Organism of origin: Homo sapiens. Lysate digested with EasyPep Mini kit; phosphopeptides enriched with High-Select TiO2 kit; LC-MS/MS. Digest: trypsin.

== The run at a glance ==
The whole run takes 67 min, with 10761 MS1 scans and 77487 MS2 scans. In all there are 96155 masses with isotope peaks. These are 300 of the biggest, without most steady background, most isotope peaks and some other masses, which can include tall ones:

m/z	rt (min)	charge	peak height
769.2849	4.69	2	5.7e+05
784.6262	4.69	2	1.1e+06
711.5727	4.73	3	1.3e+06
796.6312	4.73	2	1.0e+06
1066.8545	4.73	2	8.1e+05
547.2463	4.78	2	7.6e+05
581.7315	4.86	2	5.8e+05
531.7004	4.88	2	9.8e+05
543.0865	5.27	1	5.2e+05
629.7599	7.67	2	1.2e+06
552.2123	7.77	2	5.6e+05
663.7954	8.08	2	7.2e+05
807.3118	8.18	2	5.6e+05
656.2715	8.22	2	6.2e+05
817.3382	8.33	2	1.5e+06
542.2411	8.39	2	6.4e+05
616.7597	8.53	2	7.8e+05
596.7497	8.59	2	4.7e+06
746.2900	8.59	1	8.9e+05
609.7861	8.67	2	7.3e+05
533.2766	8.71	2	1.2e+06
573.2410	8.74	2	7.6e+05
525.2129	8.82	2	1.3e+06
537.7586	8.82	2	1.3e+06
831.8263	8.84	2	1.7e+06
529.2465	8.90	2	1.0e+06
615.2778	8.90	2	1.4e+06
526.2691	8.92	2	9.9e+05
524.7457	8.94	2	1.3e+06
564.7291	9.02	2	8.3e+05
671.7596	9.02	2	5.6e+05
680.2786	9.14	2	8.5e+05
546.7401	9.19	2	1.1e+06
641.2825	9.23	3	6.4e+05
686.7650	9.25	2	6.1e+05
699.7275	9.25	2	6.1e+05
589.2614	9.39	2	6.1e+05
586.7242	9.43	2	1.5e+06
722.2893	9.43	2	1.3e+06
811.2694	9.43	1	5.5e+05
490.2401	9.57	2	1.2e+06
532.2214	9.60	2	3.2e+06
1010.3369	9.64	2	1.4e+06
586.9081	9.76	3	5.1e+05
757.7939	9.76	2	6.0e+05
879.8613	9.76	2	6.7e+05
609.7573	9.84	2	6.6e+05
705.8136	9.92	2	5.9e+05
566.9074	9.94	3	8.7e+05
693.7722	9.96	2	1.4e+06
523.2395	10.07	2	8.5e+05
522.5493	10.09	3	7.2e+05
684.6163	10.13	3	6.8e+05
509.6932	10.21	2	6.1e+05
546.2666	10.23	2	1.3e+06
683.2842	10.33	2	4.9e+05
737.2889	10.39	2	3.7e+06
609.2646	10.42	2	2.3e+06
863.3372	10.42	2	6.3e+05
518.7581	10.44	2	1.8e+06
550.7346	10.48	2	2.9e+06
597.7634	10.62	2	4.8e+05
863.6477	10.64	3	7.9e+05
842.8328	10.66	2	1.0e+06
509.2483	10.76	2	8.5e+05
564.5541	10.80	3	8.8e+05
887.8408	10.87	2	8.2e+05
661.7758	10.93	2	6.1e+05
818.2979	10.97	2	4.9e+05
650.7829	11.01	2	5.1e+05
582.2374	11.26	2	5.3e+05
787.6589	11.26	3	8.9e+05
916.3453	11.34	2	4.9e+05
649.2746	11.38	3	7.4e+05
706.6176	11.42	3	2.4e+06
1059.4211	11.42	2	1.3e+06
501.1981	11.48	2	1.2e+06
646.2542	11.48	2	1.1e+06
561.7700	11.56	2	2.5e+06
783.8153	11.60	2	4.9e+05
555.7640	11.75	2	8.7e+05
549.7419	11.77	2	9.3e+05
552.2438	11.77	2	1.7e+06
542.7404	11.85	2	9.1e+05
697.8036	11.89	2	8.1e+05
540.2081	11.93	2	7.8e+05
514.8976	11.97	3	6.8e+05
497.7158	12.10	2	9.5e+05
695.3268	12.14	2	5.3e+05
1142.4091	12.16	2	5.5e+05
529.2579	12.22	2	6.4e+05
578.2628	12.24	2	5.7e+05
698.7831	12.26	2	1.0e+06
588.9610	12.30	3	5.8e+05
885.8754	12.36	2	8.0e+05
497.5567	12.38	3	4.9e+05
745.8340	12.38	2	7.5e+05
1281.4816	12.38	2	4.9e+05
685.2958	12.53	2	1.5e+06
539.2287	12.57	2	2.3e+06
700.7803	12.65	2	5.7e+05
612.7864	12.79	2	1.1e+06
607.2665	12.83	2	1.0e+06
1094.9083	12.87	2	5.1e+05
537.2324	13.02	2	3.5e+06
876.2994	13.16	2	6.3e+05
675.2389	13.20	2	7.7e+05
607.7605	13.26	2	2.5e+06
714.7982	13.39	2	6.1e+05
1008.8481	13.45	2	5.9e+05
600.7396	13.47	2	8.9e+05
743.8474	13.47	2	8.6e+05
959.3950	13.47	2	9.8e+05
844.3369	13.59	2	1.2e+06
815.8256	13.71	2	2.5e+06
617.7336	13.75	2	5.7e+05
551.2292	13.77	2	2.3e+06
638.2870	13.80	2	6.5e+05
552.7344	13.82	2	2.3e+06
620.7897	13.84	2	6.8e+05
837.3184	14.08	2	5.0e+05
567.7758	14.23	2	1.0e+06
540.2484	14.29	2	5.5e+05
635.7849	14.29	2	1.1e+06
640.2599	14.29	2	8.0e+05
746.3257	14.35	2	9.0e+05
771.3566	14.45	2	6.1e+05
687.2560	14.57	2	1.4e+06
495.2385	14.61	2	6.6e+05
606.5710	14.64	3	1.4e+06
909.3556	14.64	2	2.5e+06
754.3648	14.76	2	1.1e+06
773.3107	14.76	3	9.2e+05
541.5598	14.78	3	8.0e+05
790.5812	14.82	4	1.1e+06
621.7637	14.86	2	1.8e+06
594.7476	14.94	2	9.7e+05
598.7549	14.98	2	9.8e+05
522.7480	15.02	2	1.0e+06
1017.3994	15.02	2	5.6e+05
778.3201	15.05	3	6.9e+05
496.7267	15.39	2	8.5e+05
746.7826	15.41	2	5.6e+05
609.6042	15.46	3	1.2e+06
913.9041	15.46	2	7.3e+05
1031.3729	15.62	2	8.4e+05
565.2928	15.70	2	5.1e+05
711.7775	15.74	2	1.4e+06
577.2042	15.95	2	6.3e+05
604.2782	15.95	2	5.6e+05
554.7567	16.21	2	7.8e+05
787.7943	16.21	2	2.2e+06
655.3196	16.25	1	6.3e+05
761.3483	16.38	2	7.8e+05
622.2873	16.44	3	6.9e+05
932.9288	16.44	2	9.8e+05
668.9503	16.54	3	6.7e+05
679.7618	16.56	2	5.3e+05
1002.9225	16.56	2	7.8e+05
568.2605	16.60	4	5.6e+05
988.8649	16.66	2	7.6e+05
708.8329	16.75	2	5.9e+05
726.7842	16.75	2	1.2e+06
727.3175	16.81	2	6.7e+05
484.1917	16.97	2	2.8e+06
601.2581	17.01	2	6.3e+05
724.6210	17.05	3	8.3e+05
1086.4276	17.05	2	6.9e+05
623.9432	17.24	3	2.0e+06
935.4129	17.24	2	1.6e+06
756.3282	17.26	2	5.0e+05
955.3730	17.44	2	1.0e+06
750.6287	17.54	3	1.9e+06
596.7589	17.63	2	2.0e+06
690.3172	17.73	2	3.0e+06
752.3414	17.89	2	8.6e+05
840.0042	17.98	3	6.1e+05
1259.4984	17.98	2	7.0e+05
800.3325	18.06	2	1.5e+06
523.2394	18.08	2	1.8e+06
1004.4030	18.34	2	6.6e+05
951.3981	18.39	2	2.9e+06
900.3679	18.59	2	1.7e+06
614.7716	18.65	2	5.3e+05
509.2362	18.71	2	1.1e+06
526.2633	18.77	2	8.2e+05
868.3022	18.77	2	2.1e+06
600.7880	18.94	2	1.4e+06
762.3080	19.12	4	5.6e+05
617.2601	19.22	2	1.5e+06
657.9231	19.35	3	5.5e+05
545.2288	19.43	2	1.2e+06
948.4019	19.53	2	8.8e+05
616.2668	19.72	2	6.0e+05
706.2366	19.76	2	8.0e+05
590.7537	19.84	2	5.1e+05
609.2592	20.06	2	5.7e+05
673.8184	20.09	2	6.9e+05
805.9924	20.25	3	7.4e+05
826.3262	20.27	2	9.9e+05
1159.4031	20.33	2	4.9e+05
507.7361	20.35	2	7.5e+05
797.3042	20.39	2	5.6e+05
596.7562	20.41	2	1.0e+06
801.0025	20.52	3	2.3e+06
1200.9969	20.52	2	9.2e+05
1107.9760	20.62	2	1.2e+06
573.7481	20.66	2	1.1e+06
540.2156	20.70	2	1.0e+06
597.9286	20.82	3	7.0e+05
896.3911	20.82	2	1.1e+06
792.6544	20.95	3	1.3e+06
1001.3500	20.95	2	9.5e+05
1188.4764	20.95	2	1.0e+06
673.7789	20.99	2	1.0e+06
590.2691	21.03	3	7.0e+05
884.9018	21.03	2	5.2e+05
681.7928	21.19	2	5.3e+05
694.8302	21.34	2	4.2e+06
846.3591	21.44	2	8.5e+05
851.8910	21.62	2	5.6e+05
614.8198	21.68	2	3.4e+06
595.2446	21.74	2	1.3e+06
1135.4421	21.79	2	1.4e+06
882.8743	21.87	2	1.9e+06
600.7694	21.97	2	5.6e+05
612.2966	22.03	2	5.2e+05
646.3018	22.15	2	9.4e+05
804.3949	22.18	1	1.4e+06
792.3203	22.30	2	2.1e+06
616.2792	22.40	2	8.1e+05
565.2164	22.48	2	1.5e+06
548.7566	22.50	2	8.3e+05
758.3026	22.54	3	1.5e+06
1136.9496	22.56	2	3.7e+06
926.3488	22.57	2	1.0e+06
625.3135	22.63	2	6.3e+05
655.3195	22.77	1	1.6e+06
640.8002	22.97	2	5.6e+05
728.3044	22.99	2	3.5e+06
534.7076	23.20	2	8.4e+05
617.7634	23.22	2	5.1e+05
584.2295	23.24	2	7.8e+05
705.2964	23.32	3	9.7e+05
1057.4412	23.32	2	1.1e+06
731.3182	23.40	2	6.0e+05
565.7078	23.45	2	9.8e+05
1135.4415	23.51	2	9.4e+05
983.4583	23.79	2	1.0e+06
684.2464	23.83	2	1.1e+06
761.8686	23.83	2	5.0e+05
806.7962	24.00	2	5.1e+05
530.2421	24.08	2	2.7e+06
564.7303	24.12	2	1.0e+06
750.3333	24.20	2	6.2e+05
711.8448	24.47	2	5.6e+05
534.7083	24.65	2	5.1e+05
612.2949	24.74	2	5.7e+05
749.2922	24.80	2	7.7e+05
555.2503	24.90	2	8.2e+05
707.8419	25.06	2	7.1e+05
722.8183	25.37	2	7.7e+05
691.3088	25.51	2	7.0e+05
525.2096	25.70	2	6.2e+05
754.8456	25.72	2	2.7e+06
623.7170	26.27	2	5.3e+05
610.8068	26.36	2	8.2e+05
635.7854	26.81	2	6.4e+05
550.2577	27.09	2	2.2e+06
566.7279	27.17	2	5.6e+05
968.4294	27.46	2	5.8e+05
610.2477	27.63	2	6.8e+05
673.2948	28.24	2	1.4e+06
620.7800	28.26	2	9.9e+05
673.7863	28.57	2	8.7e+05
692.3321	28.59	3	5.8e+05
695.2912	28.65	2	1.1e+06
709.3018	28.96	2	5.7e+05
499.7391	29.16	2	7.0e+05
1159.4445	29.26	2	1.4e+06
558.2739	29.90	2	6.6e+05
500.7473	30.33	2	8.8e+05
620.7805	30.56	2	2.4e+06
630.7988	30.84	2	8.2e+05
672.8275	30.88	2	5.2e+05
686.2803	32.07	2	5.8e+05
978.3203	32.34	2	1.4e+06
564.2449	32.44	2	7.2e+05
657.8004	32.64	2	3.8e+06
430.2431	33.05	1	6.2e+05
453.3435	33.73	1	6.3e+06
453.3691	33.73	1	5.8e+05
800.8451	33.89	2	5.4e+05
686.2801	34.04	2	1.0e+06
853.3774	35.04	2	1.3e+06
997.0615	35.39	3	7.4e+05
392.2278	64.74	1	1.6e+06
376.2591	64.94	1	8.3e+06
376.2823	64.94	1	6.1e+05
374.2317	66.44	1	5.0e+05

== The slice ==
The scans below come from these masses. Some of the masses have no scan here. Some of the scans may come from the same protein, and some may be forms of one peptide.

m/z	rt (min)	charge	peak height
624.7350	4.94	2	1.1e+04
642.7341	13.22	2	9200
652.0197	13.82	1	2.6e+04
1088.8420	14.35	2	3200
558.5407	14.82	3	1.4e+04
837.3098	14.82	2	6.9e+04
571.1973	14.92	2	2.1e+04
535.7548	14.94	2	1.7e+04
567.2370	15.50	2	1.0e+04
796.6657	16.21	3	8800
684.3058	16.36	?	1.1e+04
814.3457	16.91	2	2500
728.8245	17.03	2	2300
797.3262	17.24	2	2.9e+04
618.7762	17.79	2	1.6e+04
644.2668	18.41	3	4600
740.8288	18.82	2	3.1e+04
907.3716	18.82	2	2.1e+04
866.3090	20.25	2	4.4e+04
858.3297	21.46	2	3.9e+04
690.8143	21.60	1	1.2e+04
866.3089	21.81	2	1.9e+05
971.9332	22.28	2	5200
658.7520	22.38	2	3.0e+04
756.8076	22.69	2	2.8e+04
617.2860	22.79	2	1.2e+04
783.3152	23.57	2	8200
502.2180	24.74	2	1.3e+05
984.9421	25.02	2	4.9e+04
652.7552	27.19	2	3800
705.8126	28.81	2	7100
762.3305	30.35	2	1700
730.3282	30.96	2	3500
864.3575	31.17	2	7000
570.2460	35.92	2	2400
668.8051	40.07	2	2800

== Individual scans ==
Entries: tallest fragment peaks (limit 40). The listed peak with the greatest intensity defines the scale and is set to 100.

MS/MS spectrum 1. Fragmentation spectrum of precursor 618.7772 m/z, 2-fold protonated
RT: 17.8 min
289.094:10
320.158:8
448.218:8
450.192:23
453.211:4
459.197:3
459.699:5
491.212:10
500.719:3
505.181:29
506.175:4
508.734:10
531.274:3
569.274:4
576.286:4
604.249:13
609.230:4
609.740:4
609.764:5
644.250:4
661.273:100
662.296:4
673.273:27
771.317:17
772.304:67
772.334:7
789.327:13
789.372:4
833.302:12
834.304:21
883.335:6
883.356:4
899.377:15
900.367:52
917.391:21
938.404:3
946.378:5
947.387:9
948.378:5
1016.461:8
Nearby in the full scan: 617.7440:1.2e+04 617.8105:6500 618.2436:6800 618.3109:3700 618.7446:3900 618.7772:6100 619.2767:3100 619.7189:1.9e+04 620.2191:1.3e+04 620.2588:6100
Fragment assignments: 320.158 (b3), 448.218 (b4), 450.192 (y7-H2O++), 459.197 (y7++), 505.181 (y3), 508.734 (y8++), 576.286 (b5), 604.249 (y4), 609.764 (precursor-H2O++), 644.250 (y5-NH3), 661.273 (y5), 771.317 (y6-H2O), 772.304 (y6-NH3), 789.327 (y6), 899.377 (y7-H2O), 900.367 (y7-NH3), 917.391 (y7), 1016.461 (y8)
Sequence: GYVQQGVY[+79.9663]SR
Confidence: 99%
Alternative assignments: none in contention
Protein: Zinc finger MIZ domain-containing protein 2 (ZMIZ2, Q8NF64)

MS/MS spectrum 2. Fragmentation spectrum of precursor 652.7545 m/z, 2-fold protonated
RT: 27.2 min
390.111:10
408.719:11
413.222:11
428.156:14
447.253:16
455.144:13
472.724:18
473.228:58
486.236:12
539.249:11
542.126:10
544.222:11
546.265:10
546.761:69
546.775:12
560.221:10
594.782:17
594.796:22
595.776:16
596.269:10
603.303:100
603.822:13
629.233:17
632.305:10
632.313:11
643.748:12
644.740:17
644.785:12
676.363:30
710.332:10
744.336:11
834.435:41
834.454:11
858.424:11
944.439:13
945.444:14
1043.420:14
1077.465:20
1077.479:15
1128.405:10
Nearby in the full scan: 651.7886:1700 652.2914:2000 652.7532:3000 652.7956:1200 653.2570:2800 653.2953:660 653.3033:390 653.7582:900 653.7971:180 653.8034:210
Fragment assignments: 632.305 (y5), 643.748 (precursor-H2O++)
Sequence: WDY[+79.9663]QPDIC[+57.0215]K
Confidence: 60%
Alternative assignments: another sequence or form (40%)
Protein: E3 ubiquitin-protein ligase RNF113A (RNF113A, O15541) (or a close relative), if the peptide is right

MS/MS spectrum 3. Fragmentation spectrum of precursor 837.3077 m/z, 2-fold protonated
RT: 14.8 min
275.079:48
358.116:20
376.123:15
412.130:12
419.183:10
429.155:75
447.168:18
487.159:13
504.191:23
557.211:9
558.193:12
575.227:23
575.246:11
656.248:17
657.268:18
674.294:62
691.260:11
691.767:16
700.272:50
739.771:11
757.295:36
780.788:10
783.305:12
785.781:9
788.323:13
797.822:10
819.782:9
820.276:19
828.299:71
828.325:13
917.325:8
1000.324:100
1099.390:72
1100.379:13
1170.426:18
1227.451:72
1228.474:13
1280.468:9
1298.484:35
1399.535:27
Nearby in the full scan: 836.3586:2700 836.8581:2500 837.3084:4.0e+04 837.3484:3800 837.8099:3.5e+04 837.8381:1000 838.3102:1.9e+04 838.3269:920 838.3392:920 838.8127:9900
Fragment assignments: 275.079 (b2), 358.116 (b3-H2O), 376.123 (b3), 429.155 (b4-H2O), 447.168 (b4), 487.159 (b5-NH3), 504.191 (b5), 557.211 (b6-H2O), 558.193 (b6-NH3), 575.227 (b6), 656.248 (y4), 657.268 (b7-NH3), 674.294 (b7), 691.260 (y11-H2O++), 691.767 (y11-NH3++), 700.272 (y11++), 757.295 (y5), 788.323 (precursor-H3PO4++), 828.299 (precursor-H2O++), 917.325 (b8), 1000.324 (y6), 1099.390 (y7), 1170.426 (y8), 1227.451 (y9), 1280.468 (y10-H2O), 1298.484 (y10), 1399.535 (y11)
Sequence: NC[+57.0215]TAGAVY[+79.9663]TY[+79.9663]HEK
Confidence: 99%
Alternative assignments: none in contention
Protein: Nitric oxide synthase-interacting protein (NOSIP, Q9Y314)

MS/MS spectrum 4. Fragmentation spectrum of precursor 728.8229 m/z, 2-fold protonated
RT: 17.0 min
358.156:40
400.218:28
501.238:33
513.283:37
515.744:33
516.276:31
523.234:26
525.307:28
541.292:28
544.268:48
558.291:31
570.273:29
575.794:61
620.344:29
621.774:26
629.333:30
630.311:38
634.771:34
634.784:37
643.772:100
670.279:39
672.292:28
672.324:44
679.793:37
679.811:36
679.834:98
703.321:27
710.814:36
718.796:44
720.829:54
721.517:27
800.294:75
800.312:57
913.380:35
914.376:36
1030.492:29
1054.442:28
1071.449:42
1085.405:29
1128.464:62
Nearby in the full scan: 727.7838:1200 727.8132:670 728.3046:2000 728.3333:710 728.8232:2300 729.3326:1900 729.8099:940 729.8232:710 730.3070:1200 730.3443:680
Fragment assignments: 501.238 (y5-H3PO4), 515.744 (y11-H3PO4++), 516.276 (a7), 544.268 (b7), 630.311 (y14-H3PO4++), 634.771 (y13-H2O++), 643.772 (y13++), 670.279 (y14-H2O++), 679.834 (precursor-H3PO4++), 800.294 (y7), 913.380 (y8), 914.376 (y8 isotope), 1030.492 (y11-H3PO4), 1071.449 (y10), 1128.464 (y11)
Sequence: VASAGSAISNAS[+79.9663]GER
Confidence: 65%
Alternative assignments: VASAGSAIS[+79.9663]NASGER (30%)
Protein: E3 ubiquitin-protein ligase MIB1 (MIB1, Q86YT6)

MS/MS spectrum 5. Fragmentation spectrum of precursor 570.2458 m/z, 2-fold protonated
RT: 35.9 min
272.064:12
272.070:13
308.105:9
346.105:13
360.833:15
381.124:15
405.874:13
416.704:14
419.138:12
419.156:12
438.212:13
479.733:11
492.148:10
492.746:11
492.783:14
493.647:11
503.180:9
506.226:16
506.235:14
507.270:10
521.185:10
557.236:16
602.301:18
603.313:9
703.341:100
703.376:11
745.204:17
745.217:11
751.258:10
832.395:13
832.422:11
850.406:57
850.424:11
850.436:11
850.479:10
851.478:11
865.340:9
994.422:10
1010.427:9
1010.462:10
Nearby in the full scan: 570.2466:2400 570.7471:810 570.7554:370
Fragment assignments: 272.070 (b2-H2O), 416.704 (y6-H2O++), 419.138 (b3-H2O), 557.236 (internal TY[+79.9663]VL), 602.301 (y4), 703.341 (y5), 832.395 (y6-H2O), 850.406 (y6), 1010.427 (y7)
Sequence: EC[+57.0215]FTY[+79.9663]VLK
Confidence: 99%
Alternative assignments: none in contention
Protein: Xaa-Pro aminopeptidase 1 (XPNPEP1, Q9NQW7)

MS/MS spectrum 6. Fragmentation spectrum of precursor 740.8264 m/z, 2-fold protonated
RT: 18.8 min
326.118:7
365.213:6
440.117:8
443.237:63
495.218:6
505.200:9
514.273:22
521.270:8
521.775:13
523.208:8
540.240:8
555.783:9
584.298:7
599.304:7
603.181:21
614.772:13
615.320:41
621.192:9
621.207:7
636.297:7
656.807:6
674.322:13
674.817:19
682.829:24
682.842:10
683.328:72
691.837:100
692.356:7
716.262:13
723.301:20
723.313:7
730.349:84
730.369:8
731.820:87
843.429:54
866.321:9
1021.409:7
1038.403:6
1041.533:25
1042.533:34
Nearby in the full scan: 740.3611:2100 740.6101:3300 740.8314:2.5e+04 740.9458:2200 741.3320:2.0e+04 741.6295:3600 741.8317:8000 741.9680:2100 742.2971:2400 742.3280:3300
Fragment assignments: 440.117 (b4), 443.237 (y4), 514.273 (y5), 521.270 (y10++), 540.240 (b6-H3PO4), 555.783 (y11-H3PO4++), 584.298 (y12-H3PO4++), 599.304 (internal PTLDTA), 615.320 (y6), 621.192 (b6-NH3), 691.837 (precursor-H3PO4++), 730.349 (y7), 731.820 (precursor-H2O++), 843.429 (y8), 866.321 (b8), 1038.403 (b10), 1041.533 (y10)
Sequence: QSGS[+79.9663]PTLDTAPNGR
Confidence: 90%
Alternative assignments: QS[+79.9663]GSPTLDTAPNGR (5%)
Protein: Sodium-dependent neutral amino acid transporter B(0)AT2 (SLC6A15, Q9H2J7)

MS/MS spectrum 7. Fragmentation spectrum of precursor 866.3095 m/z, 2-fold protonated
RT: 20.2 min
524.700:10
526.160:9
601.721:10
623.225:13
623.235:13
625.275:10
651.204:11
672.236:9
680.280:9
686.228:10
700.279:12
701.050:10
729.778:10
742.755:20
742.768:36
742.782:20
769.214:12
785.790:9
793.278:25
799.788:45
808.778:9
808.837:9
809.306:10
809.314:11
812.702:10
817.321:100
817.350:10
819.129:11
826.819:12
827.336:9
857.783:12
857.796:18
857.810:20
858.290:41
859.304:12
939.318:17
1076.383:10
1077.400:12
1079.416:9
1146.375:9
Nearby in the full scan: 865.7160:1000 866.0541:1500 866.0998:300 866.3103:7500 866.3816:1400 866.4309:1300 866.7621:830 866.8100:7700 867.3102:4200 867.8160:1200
Fragment assignments: 601.721 (b11-H3PO4++), 686.228 (b12++), 742.768 (b13++), 769.214 (b6), 793.278 (y7), 799.788 (b14++), 817.321 (precursor-H3PO4++), 857.796 (precursor-NH3++), 939.318 (b8), 1076.383 (b9)
Sequence: HGSY[+79.9663]EDAVHS[+79.9663]GALND
Confidence: 95%
Alternative assignments: none in contention
Protein: T-complex protein 1 subunit alpha (TCP1, P17987)

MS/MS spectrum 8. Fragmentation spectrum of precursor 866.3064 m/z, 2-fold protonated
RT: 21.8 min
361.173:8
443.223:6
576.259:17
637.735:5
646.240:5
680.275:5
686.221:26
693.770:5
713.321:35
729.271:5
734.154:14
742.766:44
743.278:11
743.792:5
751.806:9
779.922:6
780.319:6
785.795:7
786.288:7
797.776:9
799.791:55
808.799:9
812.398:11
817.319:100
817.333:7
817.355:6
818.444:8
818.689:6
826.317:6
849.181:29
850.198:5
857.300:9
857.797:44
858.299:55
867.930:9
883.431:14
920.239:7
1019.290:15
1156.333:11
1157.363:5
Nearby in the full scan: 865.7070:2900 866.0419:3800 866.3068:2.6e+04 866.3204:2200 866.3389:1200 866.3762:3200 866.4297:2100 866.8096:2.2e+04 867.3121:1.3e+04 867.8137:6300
The same precursor as scan 7, but 2 min later. A modification may sit on another residue here, which would move the fragments between the two sites. The peaks in common include that scan's b12++, b13++ and b14++.
Fragment assignments: 361.173 (y3), 576.259 (y6), 686.221 (b12++), 693.770 (b13-H3PO4++), 713.321 (y7), 734.154 (b5), 742.766 (b13++), 797.776 (y14++), 799.791 (b14++), 812.398 (y8), 817.319 (precursor-H3PO4++), 849.181 (b6), 857.300 (precursor-H2O++), 857.797 (precursor-NH3++), 858.299 (precursor-NH3++ isotope), 883.431 (y9), 920.239 (b7), 1019.290 (b8), 1156.333 (b9)
Sequence: HGS[+79.9663]Y[+79.9663]EDAVHSGALND
Confidence: 99%
Alternative assignments: none in contention
Protein: T-complex protein 1 subunit alpha (TCP1, P17987)

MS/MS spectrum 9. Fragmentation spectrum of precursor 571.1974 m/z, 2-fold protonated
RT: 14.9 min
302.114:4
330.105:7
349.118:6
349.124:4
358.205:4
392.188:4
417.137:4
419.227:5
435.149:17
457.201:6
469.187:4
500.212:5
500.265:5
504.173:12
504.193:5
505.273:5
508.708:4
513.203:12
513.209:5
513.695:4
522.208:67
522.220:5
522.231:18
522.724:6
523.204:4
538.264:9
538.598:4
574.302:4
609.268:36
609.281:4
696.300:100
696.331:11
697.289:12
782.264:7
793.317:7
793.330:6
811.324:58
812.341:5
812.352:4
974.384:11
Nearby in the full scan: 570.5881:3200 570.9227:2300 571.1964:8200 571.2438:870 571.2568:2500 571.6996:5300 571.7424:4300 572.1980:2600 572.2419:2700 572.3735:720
Fragment assignments: 435.149 (b4-H3PO4), 522.208 (precursor-H3PO4++), 522.231 (y4), 609.268 (y5), 696.300 (y6), 782.264 (b7-H3PO4), 793.317 (y7-H2O), 811.324 (y7), 974.384 (y8)
Sequence: S[+79.9663]YDSSMESR
Confidence: 99%
Alternative assignments: none in contention
Protein: Pre-mRNA-splicing factor CWC22 homolog (CWC22, Q9HCG8)

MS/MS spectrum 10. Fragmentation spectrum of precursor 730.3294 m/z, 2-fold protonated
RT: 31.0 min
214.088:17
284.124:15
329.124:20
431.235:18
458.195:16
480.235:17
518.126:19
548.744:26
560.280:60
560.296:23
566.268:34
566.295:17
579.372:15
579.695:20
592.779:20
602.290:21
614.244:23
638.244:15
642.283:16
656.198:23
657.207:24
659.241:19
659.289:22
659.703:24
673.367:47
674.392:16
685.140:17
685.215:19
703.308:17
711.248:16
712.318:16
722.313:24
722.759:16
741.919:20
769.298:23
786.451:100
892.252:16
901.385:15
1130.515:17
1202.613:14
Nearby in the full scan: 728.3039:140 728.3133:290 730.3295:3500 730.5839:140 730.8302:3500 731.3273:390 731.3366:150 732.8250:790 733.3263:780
Fragment assignments: 431.235 (y3), 560.280 (y4), 592.779 (y9-NH3++), 656.198 (b5-H2O), 673.367 (y5), 786.451 (y6), 1130.515 (y8)
Sequence: EEATY[+79.9663]LLEQQR
Confidence: 75%
Alternative assignments: EEAT[+79.9663]YLLEQQR (25%)
Protein: Kinesin-like protein KIF1A (KIF1A, Q12756)

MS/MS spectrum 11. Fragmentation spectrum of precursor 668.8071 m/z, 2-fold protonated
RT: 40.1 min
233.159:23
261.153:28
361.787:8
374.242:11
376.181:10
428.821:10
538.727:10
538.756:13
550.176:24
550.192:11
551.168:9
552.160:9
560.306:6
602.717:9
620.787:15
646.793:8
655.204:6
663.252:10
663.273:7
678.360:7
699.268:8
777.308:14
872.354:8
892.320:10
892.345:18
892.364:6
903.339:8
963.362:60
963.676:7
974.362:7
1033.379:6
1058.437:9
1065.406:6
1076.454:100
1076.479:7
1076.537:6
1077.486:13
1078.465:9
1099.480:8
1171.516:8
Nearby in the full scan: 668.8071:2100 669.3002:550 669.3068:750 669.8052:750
Fragment assignments: 374.242 (b3), 538.727 (y8++), 550.176 (y3), 560.306 (b5), 663.252 (y4), 777.308 (y5), 892.320 (y6), 963.362 (y7), 1058.437 (y8-H2O), 1076.454 (y8), 1171.516 (y9-H2O)
Sequence: FLLADNLY[+79.9663]C[+57.0215]K
Confidence: 99%
Alternative assignments: none in contention
Protein: Prefoldin subunit 3 (VBP1, P61758)

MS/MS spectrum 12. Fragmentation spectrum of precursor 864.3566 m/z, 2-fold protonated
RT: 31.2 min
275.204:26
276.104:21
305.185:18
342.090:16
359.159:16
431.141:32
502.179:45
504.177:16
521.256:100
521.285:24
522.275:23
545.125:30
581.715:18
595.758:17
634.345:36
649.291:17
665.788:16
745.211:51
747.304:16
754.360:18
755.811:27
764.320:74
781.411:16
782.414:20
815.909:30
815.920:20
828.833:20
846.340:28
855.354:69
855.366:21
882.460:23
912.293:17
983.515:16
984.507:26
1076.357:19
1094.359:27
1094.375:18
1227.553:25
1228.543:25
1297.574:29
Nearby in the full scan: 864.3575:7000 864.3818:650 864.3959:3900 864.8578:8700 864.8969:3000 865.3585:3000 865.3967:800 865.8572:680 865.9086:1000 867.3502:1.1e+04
Fragment assignments: 305.185 (y3), 431.141 (b4), 502.179 (b5), 521.256 (y5), 634.345 (y6), 649.291 (y11++), 745.211 (b6), 755.811 (y13-NH3++), 764.320 (y13++), 781.411 (y7), 828.833 (y14++), 855.354 (precursor-H2O++), 882.460 (y8), 983.515 (y9), 1076.357 (b9-H2O), 1094.375 (b9), 1297.574 (y11)
Sequence: AEDDAY[+79.9663]TTFISETGK
Confidence: 99%
Alternative assignments: none in contention
Protein: Nucleus accumbens-associated protein 1 (NACC1, Q96RE7)

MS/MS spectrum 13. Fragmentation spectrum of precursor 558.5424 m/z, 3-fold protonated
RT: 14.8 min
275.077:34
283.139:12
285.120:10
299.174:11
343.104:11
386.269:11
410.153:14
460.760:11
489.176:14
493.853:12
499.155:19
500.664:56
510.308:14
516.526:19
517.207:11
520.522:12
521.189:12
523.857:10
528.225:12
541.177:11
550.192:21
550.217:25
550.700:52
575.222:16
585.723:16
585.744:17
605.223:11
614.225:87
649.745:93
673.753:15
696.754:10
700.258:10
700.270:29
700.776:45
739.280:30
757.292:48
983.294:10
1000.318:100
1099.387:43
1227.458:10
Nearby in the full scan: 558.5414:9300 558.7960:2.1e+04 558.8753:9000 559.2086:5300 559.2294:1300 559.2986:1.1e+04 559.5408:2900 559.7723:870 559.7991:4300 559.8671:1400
Same neutral mass as scan 3, at another charge and at about the same time. Shared peaks include scan 3's b2, b6, y5, y6, y7, y9 and y11++.
Fragment assignments: 275.077 (b2), 343.104 (internal VY[+79.9663]), 500.664 (y6++), 520.522 (y12+++), 550.192 (y7++), 575.222 (b6), 585.723 (y8++), 605.223 (y9-H2O++), 614.225 (y9++), 649.745 (y10++), 700.270 (y11++), 700.776 (y11++ isotope), 739.280 (y5-H2O), 757.292 (y5), 983.294 (y6-NH3), 1000.318 (y6), 1099.387 (y7), 1227.458 (y9)
Sequence: NC[+57.0215]TAGAVY[+79.9663]TY[+79.9663]HEK
Confidence: 99%
Alternative assignments: none in contention
Protein: Nitric oxide synthase-interacting protein (NOSIP, Q9Y314)

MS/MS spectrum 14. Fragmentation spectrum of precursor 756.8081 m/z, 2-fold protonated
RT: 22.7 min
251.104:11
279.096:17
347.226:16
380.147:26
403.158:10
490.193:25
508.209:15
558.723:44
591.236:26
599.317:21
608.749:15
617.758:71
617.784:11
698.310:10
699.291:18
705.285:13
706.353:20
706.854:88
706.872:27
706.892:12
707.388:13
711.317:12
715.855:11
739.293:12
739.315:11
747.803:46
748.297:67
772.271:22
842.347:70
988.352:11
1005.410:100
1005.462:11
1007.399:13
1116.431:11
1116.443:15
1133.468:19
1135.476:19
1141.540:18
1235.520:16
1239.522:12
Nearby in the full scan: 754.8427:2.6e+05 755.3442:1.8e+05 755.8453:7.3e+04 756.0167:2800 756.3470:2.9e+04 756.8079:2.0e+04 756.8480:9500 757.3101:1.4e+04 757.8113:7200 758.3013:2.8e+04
Fragment assignments: 251.104 (a2), 279.096 (b2), 347.226 (y3), 380.147 (b3), 490.193 (b4-H2O), 508.209 (b4), 558.723 (y8-NH3++), 599.317 (y5), 608.749 (y9-H2O++), 617.758 (y9++), 699.291 (y10++), 747.803 (precursor-H2O++), 748.297 (precursor-NH3++), 842.347 (y6), 1005.410 (y7), 1116.443 (y8-NH3), 1133.468 (y8)
Sequence: DYTQYY[+79.9663]DHISK
Confidence: 98%
Alternative assignments: none in contention
Protein: Translation initiation factor eIF2 assembly protein (CDC123, O75794)

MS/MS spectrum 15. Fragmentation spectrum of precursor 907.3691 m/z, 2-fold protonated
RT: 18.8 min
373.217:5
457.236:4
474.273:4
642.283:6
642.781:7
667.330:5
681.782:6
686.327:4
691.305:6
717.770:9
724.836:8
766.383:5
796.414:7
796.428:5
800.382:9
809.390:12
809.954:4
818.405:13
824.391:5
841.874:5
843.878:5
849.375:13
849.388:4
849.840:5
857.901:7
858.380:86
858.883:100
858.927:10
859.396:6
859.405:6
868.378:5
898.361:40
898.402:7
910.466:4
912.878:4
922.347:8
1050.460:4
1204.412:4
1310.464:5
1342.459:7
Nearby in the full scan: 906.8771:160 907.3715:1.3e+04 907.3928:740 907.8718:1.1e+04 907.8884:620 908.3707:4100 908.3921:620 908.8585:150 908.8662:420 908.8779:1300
Fragment assignments: 373.217 (y3), 457.236 (y4-NH3), 474.273 (y4), 642.283 (y11++), 642.781 (y11++ isotope), 667.330 (b6-H3PO4), 858.380 (precursor-H3PO4++), 858.883 (precursor-H3PO4++ isotope), 898.361 (precursor-H2O++)
Sequence: SYIS[+79.9663]PHSS[+79.9663]PSHTPTR
Confidence: 20%
Alternative assignments: S[+79.9663]YISPHSS[+79.9663]PSHTPTR (15%); SYIS[+79.9663]PHS[+79.9663]SPSHTPTR (10%); SYIS[+79.9663]PHSSPS[+79.9663]HTPTR (5%); another sequence or form (50%)
Protein: Autophagy-related protein 2 homolog B (ATG2B, Q96BY7), if the peptide is right

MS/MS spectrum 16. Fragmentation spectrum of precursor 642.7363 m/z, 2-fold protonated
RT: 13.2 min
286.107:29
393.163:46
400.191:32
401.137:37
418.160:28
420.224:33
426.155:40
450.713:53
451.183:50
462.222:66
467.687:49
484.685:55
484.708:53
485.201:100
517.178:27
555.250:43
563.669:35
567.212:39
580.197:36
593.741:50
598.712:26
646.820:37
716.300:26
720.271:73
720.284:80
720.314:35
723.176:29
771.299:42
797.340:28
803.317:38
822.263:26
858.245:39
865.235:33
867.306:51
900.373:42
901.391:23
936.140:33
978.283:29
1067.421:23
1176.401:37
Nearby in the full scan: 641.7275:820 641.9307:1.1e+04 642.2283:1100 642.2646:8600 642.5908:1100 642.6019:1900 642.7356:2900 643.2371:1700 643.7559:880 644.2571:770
Fragment assignments: 401.137 (b4-NH3), 418.160 (b4), 420.224 (y4), 484.685 (y8++), 593.741 (precursor-H3PO4++), 720.284 (y6), 803.317 (y7-CH4SO), 865.235 (b7), 867.306 (y7), 978.283 (b8-H2O)
Sequence: DNSTM[+15.9949]GY[+79.9663]MAAK
Confidence: 90%
Alternative assignments: none in contention
Protein: Heat shock protein HSP 90-alpha (HSP90AA1, P07900)

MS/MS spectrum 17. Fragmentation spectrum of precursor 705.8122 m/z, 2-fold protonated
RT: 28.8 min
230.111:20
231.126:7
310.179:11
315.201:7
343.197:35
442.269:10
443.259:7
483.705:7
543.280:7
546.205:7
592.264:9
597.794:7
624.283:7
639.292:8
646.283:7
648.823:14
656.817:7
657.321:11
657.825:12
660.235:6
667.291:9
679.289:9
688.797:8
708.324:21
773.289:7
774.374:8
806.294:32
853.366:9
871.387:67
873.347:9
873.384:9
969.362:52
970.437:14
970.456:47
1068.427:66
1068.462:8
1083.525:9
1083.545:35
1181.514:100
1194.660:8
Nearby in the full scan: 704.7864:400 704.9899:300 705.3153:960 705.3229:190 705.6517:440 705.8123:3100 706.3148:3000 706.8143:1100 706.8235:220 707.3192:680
Fragment assignments: 230.111 (b2), 310.179 (y2), 315.201 (a3), 343.197 (b3), 442.269 (b4), 639.292 (y5), 646.283 (y10-H2O++), 656.817 (precursor-H3PO4++), 657.321 (precursor-H3PO4++ isotope), 657.825 (precursor-H3PO4++ 2nd isotope), 708.324 (y6-H3PO4), 806.294 (y6), 871.387 (y7-H3PO4), 969.362 (y7), 970.456 (y8-H3PO4), 1068.427 (y8), 1083.545 (y9-H3PO4), 1181.514 (y9)
Sequence: TQIVYS[+79.9663]DDVYK
Confidence: 99%
Alternative assignments: none in contention
Protein: Negative elongation factor E (NELFE, P18615)

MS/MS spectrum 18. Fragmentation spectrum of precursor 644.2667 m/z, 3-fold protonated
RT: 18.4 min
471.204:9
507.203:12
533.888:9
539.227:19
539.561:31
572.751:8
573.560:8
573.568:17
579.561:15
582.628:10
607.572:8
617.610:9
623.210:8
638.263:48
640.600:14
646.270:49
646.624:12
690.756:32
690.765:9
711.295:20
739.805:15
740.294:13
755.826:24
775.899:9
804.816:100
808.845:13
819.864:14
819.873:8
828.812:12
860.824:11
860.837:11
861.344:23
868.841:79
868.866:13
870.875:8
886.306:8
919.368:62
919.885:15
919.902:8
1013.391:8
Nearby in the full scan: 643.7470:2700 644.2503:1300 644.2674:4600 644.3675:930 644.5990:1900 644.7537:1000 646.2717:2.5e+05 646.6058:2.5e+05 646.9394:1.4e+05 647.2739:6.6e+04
Fragment assignments: 539.227 (y14+++), 539.561 (y14+++ isotope), 638.263 (precursor-H2O+++), 711.295 (y12++), 739.805 (y13++)
Sequence: EWHGPPSQGPSY[+79.9663]HDTR
Confidence: 55%
Alternative assignments: another sequence or form (45%)
Protein: SAFB-like transcription modulator (SLTM, Q9NWH9), if the peptide is right

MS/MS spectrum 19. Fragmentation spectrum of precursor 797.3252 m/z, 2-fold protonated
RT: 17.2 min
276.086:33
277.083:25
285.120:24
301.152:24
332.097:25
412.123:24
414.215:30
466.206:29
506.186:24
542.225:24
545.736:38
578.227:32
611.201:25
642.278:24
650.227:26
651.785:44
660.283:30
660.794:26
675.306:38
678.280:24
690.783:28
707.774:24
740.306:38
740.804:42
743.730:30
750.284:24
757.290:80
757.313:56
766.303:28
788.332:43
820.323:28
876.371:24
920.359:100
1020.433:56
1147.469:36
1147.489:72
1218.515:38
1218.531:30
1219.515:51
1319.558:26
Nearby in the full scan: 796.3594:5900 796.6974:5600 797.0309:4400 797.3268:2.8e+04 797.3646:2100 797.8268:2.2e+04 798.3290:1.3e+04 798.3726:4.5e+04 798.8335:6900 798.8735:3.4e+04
Against scan 3, this peptide measures about 79.96 Da lighter. Shared peaks include scan 3's y5. Shifted by that mass, divided by the ion's charge: scan 3's y6 to 920.359, y9 to 1147.489, y10 to 1218.515, y11 to 1319.558, y11++ to 660.283.
Fragment assignments: 301.152 (internal TAGA), 545.736 (y8++), 651.785 (y11-NH3++), 660.283 (y11++), 740.306 (y12++), 740.804 (y12++ isotope), 757.290 (y5), 788.332 (precursor-H2O++), 820.323 (b8-NH3), 920.359 (y6), 1147.489 (y9), 1218.515 (y10), 1219.515 (y10 isotope), 1319.558 (y11)
Sequence: NC[+57.0215]TAGAVYTY[+79.9663]HEK
Confidence: 98%
Alternative assignments: none in contention
Protein: Nitric oxide synthase-interacting protein (NOSIP, Q9Y314)

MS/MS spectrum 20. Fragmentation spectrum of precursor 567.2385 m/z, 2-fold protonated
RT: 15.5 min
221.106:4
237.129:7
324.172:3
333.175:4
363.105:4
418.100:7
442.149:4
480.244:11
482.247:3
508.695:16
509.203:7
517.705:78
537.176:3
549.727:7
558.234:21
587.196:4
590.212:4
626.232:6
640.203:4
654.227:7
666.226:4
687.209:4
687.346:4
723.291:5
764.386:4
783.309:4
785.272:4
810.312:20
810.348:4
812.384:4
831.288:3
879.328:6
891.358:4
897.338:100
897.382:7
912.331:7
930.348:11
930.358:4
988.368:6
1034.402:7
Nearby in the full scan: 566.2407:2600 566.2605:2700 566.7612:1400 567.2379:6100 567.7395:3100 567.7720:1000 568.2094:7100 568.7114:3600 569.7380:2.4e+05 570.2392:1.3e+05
Fragment assignments: 324.172 (b3), 333.175 (y3), 418.100 (internal SSY[+79.9663]), 480.244 (y4), 508.695 (y8-H2O++), 517.705 (y8++), 558.234 (precursor-H2O++), 626.232 (a5), 654.227 (b5), 810.312 (y6), 879.328 (y7-H2O), 897.338 (y7), 912.331 (b7-H2O), 930.348 (b7), 1034.402 (y8)
Sequence: VHSSY[+79.9663]FEGK
Confidence: 99%
Alternative assignments: none in contention
Protein: IQ motif and SEC7 domain-containing protein 1 (IQSEC1, Q6DN90)

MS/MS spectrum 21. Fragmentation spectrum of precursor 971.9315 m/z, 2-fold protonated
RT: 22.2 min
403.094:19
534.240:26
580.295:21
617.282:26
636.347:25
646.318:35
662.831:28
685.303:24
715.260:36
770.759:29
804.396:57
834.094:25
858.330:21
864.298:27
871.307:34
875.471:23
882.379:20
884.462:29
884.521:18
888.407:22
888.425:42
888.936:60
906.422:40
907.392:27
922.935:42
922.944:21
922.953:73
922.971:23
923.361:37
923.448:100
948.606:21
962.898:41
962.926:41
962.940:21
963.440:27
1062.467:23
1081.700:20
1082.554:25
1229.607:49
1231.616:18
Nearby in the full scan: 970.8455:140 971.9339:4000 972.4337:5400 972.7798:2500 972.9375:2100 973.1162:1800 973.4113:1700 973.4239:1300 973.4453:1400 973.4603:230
Fragment assignments: none made
Sequence: none found

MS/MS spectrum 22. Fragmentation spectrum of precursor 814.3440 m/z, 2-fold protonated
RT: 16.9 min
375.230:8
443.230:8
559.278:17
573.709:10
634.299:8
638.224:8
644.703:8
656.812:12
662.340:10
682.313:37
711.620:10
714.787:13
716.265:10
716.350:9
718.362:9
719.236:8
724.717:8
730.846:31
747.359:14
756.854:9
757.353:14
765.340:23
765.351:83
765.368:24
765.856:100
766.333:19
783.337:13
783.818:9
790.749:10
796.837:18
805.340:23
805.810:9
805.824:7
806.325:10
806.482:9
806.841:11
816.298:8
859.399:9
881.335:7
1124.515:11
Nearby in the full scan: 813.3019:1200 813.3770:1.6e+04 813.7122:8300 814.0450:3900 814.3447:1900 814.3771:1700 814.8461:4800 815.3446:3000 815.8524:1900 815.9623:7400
Fragment assignments: 559.278 (y6), 682.313 (y14++), 730.846 (y15++), 747.359 (y8), 765.351 (precursor-H3PO4++), 765.856 (precursor-H3PO4++ isotope), 783.337 (b8-H3PO4), 805.340 (precursor-H2O++), 805.824 (precursor-NH3++), 806.325 (precursor-NH3++ isotope), 881.335 (b8)
Sequence: S[+79.9663]PASSFSHSTPSGNGK
Confidence: 90%
Alternative assignments: none in contention
Protein: Microtubule-associated protein 1A (MAP1A, P78559)

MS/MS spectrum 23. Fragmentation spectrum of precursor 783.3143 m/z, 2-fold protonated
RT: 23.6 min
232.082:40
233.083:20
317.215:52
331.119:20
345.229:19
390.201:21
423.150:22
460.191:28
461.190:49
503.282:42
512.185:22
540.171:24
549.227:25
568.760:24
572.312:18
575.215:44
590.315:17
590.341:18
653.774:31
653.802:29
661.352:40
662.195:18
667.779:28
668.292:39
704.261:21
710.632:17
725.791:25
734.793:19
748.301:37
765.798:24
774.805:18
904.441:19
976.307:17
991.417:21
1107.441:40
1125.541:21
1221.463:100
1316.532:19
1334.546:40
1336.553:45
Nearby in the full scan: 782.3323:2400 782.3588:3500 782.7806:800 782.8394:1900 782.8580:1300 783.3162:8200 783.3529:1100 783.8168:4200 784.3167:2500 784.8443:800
Fragment assignments: 317.215 (y3), 460.191 (b4), 503.282 (y5), 572.312 (y6-H2O), 575.215 (b5), 590.315 (y6), 661.352 (y7), 667.779 (y12++), 774.805 (precursor-NH3++), 976.307 (b8), 991.417 (y9), 1221.463 (y11), 1316.532 (y12-H2O), 1334.546 (y12)
Sequence: AC[+57.0215]LDDSY[+79.9663]ASGEGLK
Confidence: 98%
Alternative assignments: none in contention
Protein: IQ motif and SEC7 domain-containing protein 1 (IQSEC1, Q6DN90)

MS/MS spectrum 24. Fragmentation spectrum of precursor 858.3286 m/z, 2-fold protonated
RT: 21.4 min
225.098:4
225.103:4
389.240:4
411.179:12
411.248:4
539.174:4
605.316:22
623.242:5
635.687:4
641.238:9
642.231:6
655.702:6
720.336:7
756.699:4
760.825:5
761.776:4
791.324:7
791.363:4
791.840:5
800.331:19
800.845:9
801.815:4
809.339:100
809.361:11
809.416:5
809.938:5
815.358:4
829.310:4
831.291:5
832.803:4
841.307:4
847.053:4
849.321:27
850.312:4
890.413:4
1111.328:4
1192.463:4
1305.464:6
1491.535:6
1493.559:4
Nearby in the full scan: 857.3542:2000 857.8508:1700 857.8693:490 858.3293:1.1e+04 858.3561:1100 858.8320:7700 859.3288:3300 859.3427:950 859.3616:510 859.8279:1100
Fragment assignments: 225.098 (b2), 389.240 (y3), 411.179 (b3), 605.316 (y5), 641.238 (b5), 720.336 (y6), 809.339 (precursor-H3PO4++), 829.310 (b7), 849.321 (precursor-H2O++), 890.413 (y8-H3PO4), 1111.328 (b9), 1305.464 (y11), 1491.535 (y12)
Sequence: SHWDDSTS[+79.9663]DSELEK
Confidence: 90%
Alternative assignments: none in contention
Protein: Microtubule-associated protein 1A (MAP1A, P78559)

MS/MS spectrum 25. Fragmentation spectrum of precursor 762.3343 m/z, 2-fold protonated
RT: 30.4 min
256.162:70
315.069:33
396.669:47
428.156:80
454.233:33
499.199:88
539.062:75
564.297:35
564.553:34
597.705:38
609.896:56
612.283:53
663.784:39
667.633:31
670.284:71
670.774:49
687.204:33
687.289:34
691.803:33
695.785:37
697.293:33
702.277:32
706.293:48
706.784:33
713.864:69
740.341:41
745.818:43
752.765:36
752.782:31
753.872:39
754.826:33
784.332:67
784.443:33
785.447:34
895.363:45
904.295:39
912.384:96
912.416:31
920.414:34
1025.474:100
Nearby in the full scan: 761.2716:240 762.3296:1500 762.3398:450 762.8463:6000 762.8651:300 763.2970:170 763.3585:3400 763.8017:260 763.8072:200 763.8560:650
Fragment assignments: 256.162 (b3), 499.199 (b4), 612.283 (b5), 670.284 (y10++), 697.293 (y5), 740.341 (b6), 784.332 (y6), 895.363 (y7-NH3), 912.384 (y7), 1025.474 (y8)
Sequence: IAAY[+79.9663]LQSDQFC[+57.0215]K
Confidence: 99%
Alternative assignments: none in contention
Protein: Glutathione S-transferase Mu 3 (GSTM3, P21266)

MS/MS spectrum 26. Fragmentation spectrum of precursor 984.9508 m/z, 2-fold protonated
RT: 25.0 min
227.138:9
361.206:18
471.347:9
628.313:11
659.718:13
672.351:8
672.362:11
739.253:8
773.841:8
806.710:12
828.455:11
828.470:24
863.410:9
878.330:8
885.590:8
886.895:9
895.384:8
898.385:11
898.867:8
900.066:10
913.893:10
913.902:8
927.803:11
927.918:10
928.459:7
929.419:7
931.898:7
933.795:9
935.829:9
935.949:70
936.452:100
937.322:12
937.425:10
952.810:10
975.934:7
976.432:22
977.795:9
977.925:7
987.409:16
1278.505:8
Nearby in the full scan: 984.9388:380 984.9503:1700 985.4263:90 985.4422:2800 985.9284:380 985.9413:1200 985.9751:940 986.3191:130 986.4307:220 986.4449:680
Fragment assignments: 361.206 (y3), 672.351 (y6), 828.455 (y7), 898.385 (y15-NH3++), 935.949 (precursor-H3PO4++), 936.452 (precursor-H3PO4++ isotope), 975.934 (precursor-H2O++), 976.432 (precursor-NH3++)
Sequence: VGMVETNS[+79.9663]QDRPVDDVK
Confidence: 45%
Alternative assignments: VGMVET[+79.9663]NSQDRPVDDVK (15%); another sequence or form (40%)
Protein: Peptidyl-prolyl cis-trans isomerase-like 1 (PPIL1, Q9Y3C6), if the peptide is right

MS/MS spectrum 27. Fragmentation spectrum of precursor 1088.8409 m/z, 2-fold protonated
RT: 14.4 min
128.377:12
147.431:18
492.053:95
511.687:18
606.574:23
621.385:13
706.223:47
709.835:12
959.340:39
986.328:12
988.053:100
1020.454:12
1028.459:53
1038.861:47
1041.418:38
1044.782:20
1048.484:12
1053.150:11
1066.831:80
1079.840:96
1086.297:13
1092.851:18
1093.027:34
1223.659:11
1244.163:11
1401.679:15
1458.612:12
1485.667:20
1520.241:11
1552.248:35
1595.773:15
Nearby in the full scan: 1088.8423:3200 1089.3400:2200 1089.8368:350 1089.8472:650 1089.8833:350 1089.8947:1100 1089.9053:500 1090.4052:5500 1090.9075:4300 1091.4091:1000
Fragment assignments: none made
Sequence: no reliable match

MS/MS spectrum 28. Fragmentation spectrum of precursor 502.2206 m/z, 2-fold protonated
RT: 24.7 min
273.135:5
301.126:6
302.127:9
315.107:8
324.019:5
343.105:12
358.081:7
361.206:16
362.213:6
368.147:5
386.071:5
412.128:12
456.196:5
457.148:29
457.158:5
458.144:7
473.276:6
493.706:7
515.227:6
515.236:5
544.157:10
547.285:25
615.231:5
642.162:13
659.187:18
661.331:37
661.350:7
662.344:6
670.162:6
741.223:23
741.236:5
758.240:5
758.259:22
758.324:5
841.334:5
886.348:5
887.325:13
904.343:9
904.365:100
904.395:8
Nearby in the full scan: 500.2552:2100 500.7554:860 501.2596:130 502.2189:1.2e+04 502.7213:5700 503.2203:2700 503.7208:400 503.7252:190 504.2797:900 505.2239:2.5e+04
Fragment assignments: 315.107 (a2), 343.105 (b2), 358.081 (internal Y[+79.9663]N), 361.206 (y3), 457.148 (b3), 493.706 (precursor-NH3++), 515.227 (internal NWDV), 544.157 (internal Y[+79.9663]NW), 547.285 (y4), 659.187 (internal Y[+79.9663]NWD), 661.331 (y5), 741.223 (b5-NH3), 758.259 (b5), 886.348 (y6-H2O), 887.325 (y6-NH3), 904.365 (y6)
Sequence: VY[+79.9663]NWDVK
Confidence: 99%
Alternative assignments: none in contention
Protein: Prefoldin subunit 3 (VBP1, P61758)

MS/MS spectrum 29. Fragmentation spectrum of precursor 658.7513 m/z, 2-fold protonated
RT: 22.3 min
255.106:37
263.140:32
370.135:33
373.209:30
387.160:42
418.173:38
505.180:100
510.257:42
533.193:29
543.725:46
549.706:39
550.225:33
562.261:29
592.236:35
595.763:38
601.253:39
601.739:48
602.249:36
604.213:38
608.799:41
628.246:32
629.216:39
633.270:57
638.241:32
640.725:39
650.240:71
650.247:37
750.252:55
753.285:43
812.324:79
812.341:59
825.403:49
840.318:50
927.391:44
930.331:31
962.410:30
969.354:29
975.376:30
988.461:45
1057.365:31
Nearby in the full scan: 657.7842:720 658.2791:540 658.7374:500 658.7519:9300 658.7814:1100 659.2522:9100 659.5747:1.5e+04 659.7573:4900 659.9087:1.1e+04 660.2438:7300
Fragment assignments: 255.106 (b2-NH3), 370.135 (b3-NH3), 387.160 (b3), 505.180 (y3), 533.193 (b4-NH3), 550.225 (b4), 592.236 (y8-H2O++), 650.240 (precursor-NH3++), 750.252 (y5-NH3), 812.324 (b6), 930.331 (y6)
Sequence: DRDYFDY[+79.9663]SR
Confidence: 75%
Alternative assignments: DRDYFDYS[+79.9663]R (10%)
Protein: Pre-mRNA-splicing factor CWC22 homolog (CWC22, Q9HCG8)

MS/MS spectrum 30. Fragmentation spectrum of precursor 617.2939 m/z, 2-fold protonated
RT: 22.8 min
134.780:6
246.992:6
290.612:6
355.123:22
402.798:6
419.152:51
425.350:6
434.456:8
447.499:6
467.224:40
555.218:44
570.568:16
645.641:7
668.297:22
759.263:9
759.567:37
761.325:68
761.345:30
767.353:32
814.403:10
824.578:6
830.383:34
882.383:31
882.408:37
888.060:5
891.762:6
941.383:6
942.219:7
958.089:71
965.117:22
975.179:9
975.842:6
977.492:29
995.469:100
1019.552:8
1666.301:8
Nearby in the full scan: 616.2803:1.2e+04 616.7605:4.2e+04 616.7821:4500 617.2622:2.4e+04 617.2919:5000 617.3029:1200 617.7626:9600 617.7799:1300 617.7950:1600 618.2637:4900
Fragment assignments: 467.224 (b4), 555.218 (y3), 668.297 (y4), 767.353 (y5), 882.383 (y6), 995.469 (y7)
Sequence: THIDVIHY[+79.9663]R
Confidence: 99%
Alternative assignments: none in contention
Protein: DNA replication licensing factor MCM4 (MCM4, P33991)

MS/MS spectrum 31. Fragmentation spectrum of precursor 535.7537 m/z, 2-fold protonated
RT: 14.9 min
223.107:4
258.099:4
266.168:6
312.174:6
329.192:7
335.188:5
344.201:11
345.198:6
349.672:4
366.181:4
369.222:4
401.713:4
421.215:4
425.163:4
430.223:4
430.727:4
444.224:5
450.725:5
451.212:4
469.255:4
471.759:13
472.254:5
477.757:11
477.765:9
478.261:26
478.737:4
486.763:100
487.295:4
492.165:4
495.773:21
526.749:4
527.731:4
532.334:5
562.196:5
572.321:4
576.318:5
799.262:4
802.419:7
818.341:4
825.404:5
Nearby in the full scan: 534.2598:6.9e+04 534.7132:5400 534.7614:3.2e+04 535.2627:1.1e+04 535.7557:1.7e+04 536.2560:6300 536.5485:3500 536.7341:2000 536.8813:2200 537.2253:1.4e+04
Fragment assignments: none made
Sequence: no confident match

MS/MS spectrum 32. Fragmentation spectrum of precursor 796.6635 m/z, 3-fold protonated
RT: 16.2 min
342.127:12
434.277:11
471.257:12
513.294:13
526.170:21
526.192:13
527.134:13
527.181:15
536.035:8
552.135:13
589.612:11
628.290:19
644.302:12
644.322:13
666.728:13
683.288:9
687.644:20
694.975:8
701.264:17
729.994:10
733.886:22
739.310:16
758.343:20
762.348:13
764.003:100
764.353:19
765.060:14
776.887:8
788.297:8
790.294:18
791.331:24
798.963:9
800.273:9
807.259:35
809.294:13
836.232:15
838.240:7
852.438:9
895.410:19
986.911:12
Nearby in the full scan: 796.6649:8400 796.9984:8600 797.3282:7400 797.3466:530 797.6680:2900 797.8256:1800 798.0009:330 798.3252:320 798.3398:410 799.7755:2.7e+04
Fragment assignments: 342.127 (b3), 526.170 (b5-H3PO4), 644.302 (y6), 764.003 (precursor-H3PO4+++), 776.887 (y14++), 809.294 (b8-H3PO4), 836.232 (b7), 895.410 (y8)
Sequence: [-17.0265]-QTES[+79.9663]DPDADRTTLNHADHSSK
Confidence: 70%
Alternative assignments: [-17.0265]-QT[+79.9663]ESDPDADRTTLNHADHSSK (15%); another sequence or form (15%)
Protein: EH domain-binding protein 1 (EHBP1, Q8NDI1)

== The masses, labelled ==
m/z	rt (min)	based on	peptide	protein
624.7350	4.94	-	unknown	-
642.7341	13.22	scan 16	DNSTM[+15.9949]GY[+79.9663]MAAK	HSP90AA1
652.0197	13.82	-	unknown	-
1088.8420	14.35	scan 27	unknown	-
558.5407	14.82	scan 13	NC[+57.0215]TAGAVY[+79.9663]TY[+79.9663]HEK	NOSIP
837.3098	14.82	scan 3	NC[+57.0215]TAGAVY[+79.9663]TY[+79.9663]HEK	NOSIP
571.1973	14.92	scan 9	S[+79.9663]YDSSMESR	CWC22
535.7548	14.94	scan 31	unknown	-
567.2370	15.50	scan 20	VHSSY[+79.9663]FEGK	IQSEC1
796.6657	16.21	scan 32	[-17.0265]-QTES[+79.9663]DPDADRTTLNHADHSSK (site uncertain)	EHBP1
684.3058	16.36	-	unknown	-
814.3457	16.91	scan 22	S[+79.9663]PASSFSHSTPSGNGK	MAP1A
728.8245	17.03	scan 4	VASAGSAISNAS[+79.9663]GER (site uncertain)	MIB1
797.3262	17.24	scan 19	NC[+57.0215]TAGAVYTY[+79.9663]HEK	NOSIP
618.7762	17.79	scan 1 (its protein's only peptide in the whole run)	GYVQQGVY[+79.9663]SR	ZMIZ2 (rests on one peptide)
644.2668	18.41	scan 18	EWHGPPSQGPSY[+79.9663]HDTR (uncertain)	SLTM, if the peptide is right
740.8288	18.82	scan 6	QSGS[+79.9663]PTLDTAPNGR (site uncertain)	SLC6A15
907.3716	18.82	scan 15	SYIS[+79.9663]PHSS[+79.9663]PSHTPTR (only a guess)	ATG2B, if the peptide is right
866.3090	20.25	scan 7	HGSY[+79.9663]EDAVHS[+79.9663]GALND	TCP1
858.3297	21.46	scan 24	SHWDDSTS[+79.9663]DSELEK	MAP1A
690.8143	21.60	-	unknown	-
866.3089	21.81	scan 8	HGS[+79.9663]Y[+79.9663]EDAVHSGALND	TCP1
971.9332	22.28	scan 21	unknown	-
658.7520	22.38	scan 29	DRDYFDY[+79.9663]SR (site uncertain)	CWC22
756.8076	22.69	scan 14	DYTQYY[+79.9663]DHISK	CDC123
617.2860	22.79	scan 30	THIDVIHY[+79.9663]R	MCM4
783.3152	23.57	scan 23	AC[+57.0215]LDDSY[+79.9663]ASGEGLK	IQSEC1
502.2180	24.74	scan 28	VY[+79.9663]NWDVK	VBP1
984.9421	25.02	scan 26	VGMVETNS[+79.9663]QDRPVDDVK (only a guess)	PPIL1, if the peptide is right
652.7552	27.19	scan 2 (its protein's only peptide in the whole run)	WDY[+79.9663]QPDIC[+57.0215]K (uncertain)	RNF113A (or a close relative), if the peptide is right (rests on one peptide)
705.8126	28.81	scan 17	TQIVYS[+79.9663]DDVYK	NELFE
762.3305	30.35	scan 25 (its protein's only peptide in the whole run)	IAAY[+79.9663]LQSDQFC[+57.0215]K	GSTM3 (rests on one peptide)
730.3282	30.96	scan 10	EEATY[+79.9663]LLEQQR (site uncertain)	KIF1A
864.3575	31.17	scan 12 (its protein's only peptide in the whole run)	AEDDAY[+79.9663]TTFISETGK	NACC1 (rests on one peptide)
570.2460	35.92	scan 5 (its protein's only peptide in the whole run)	EC[+57.0215]FTY[+79.9663]VLK	XPNPEP1 (rests on one peptide)
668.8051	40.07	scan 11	FLLADNLY[+79.9663]C[+57.0215]K	VBP1

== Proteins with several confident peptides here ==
- Scans 9 and 29: 2 peptides of Pre-mRNA-splicing factor CWC22 homolog (CWC22, Q9HCG8). These scans cover residues 42-50 and 61-69 of its 908 residues.
- Scans 11 and 28: 2 peptides of Prefoldin subunit 3 (VBP1, P61758). These scans cover residues 105-114 and 179-185 of its 197 residues.
- Scans 20 and 23: 2 peptides of IQ motif and SEC7 domain-containing protein 1 (IQSEC1, Q6DN90). These scans cover residues 187-195 and 905-918 of its 963 residues.
- Scans 22 and 24: 2 peptides of Microtubule-associated protein 1A (MAP1A, P78559). These scans cover residues 1288-1303 and 2099-2112 of its 2803 residues.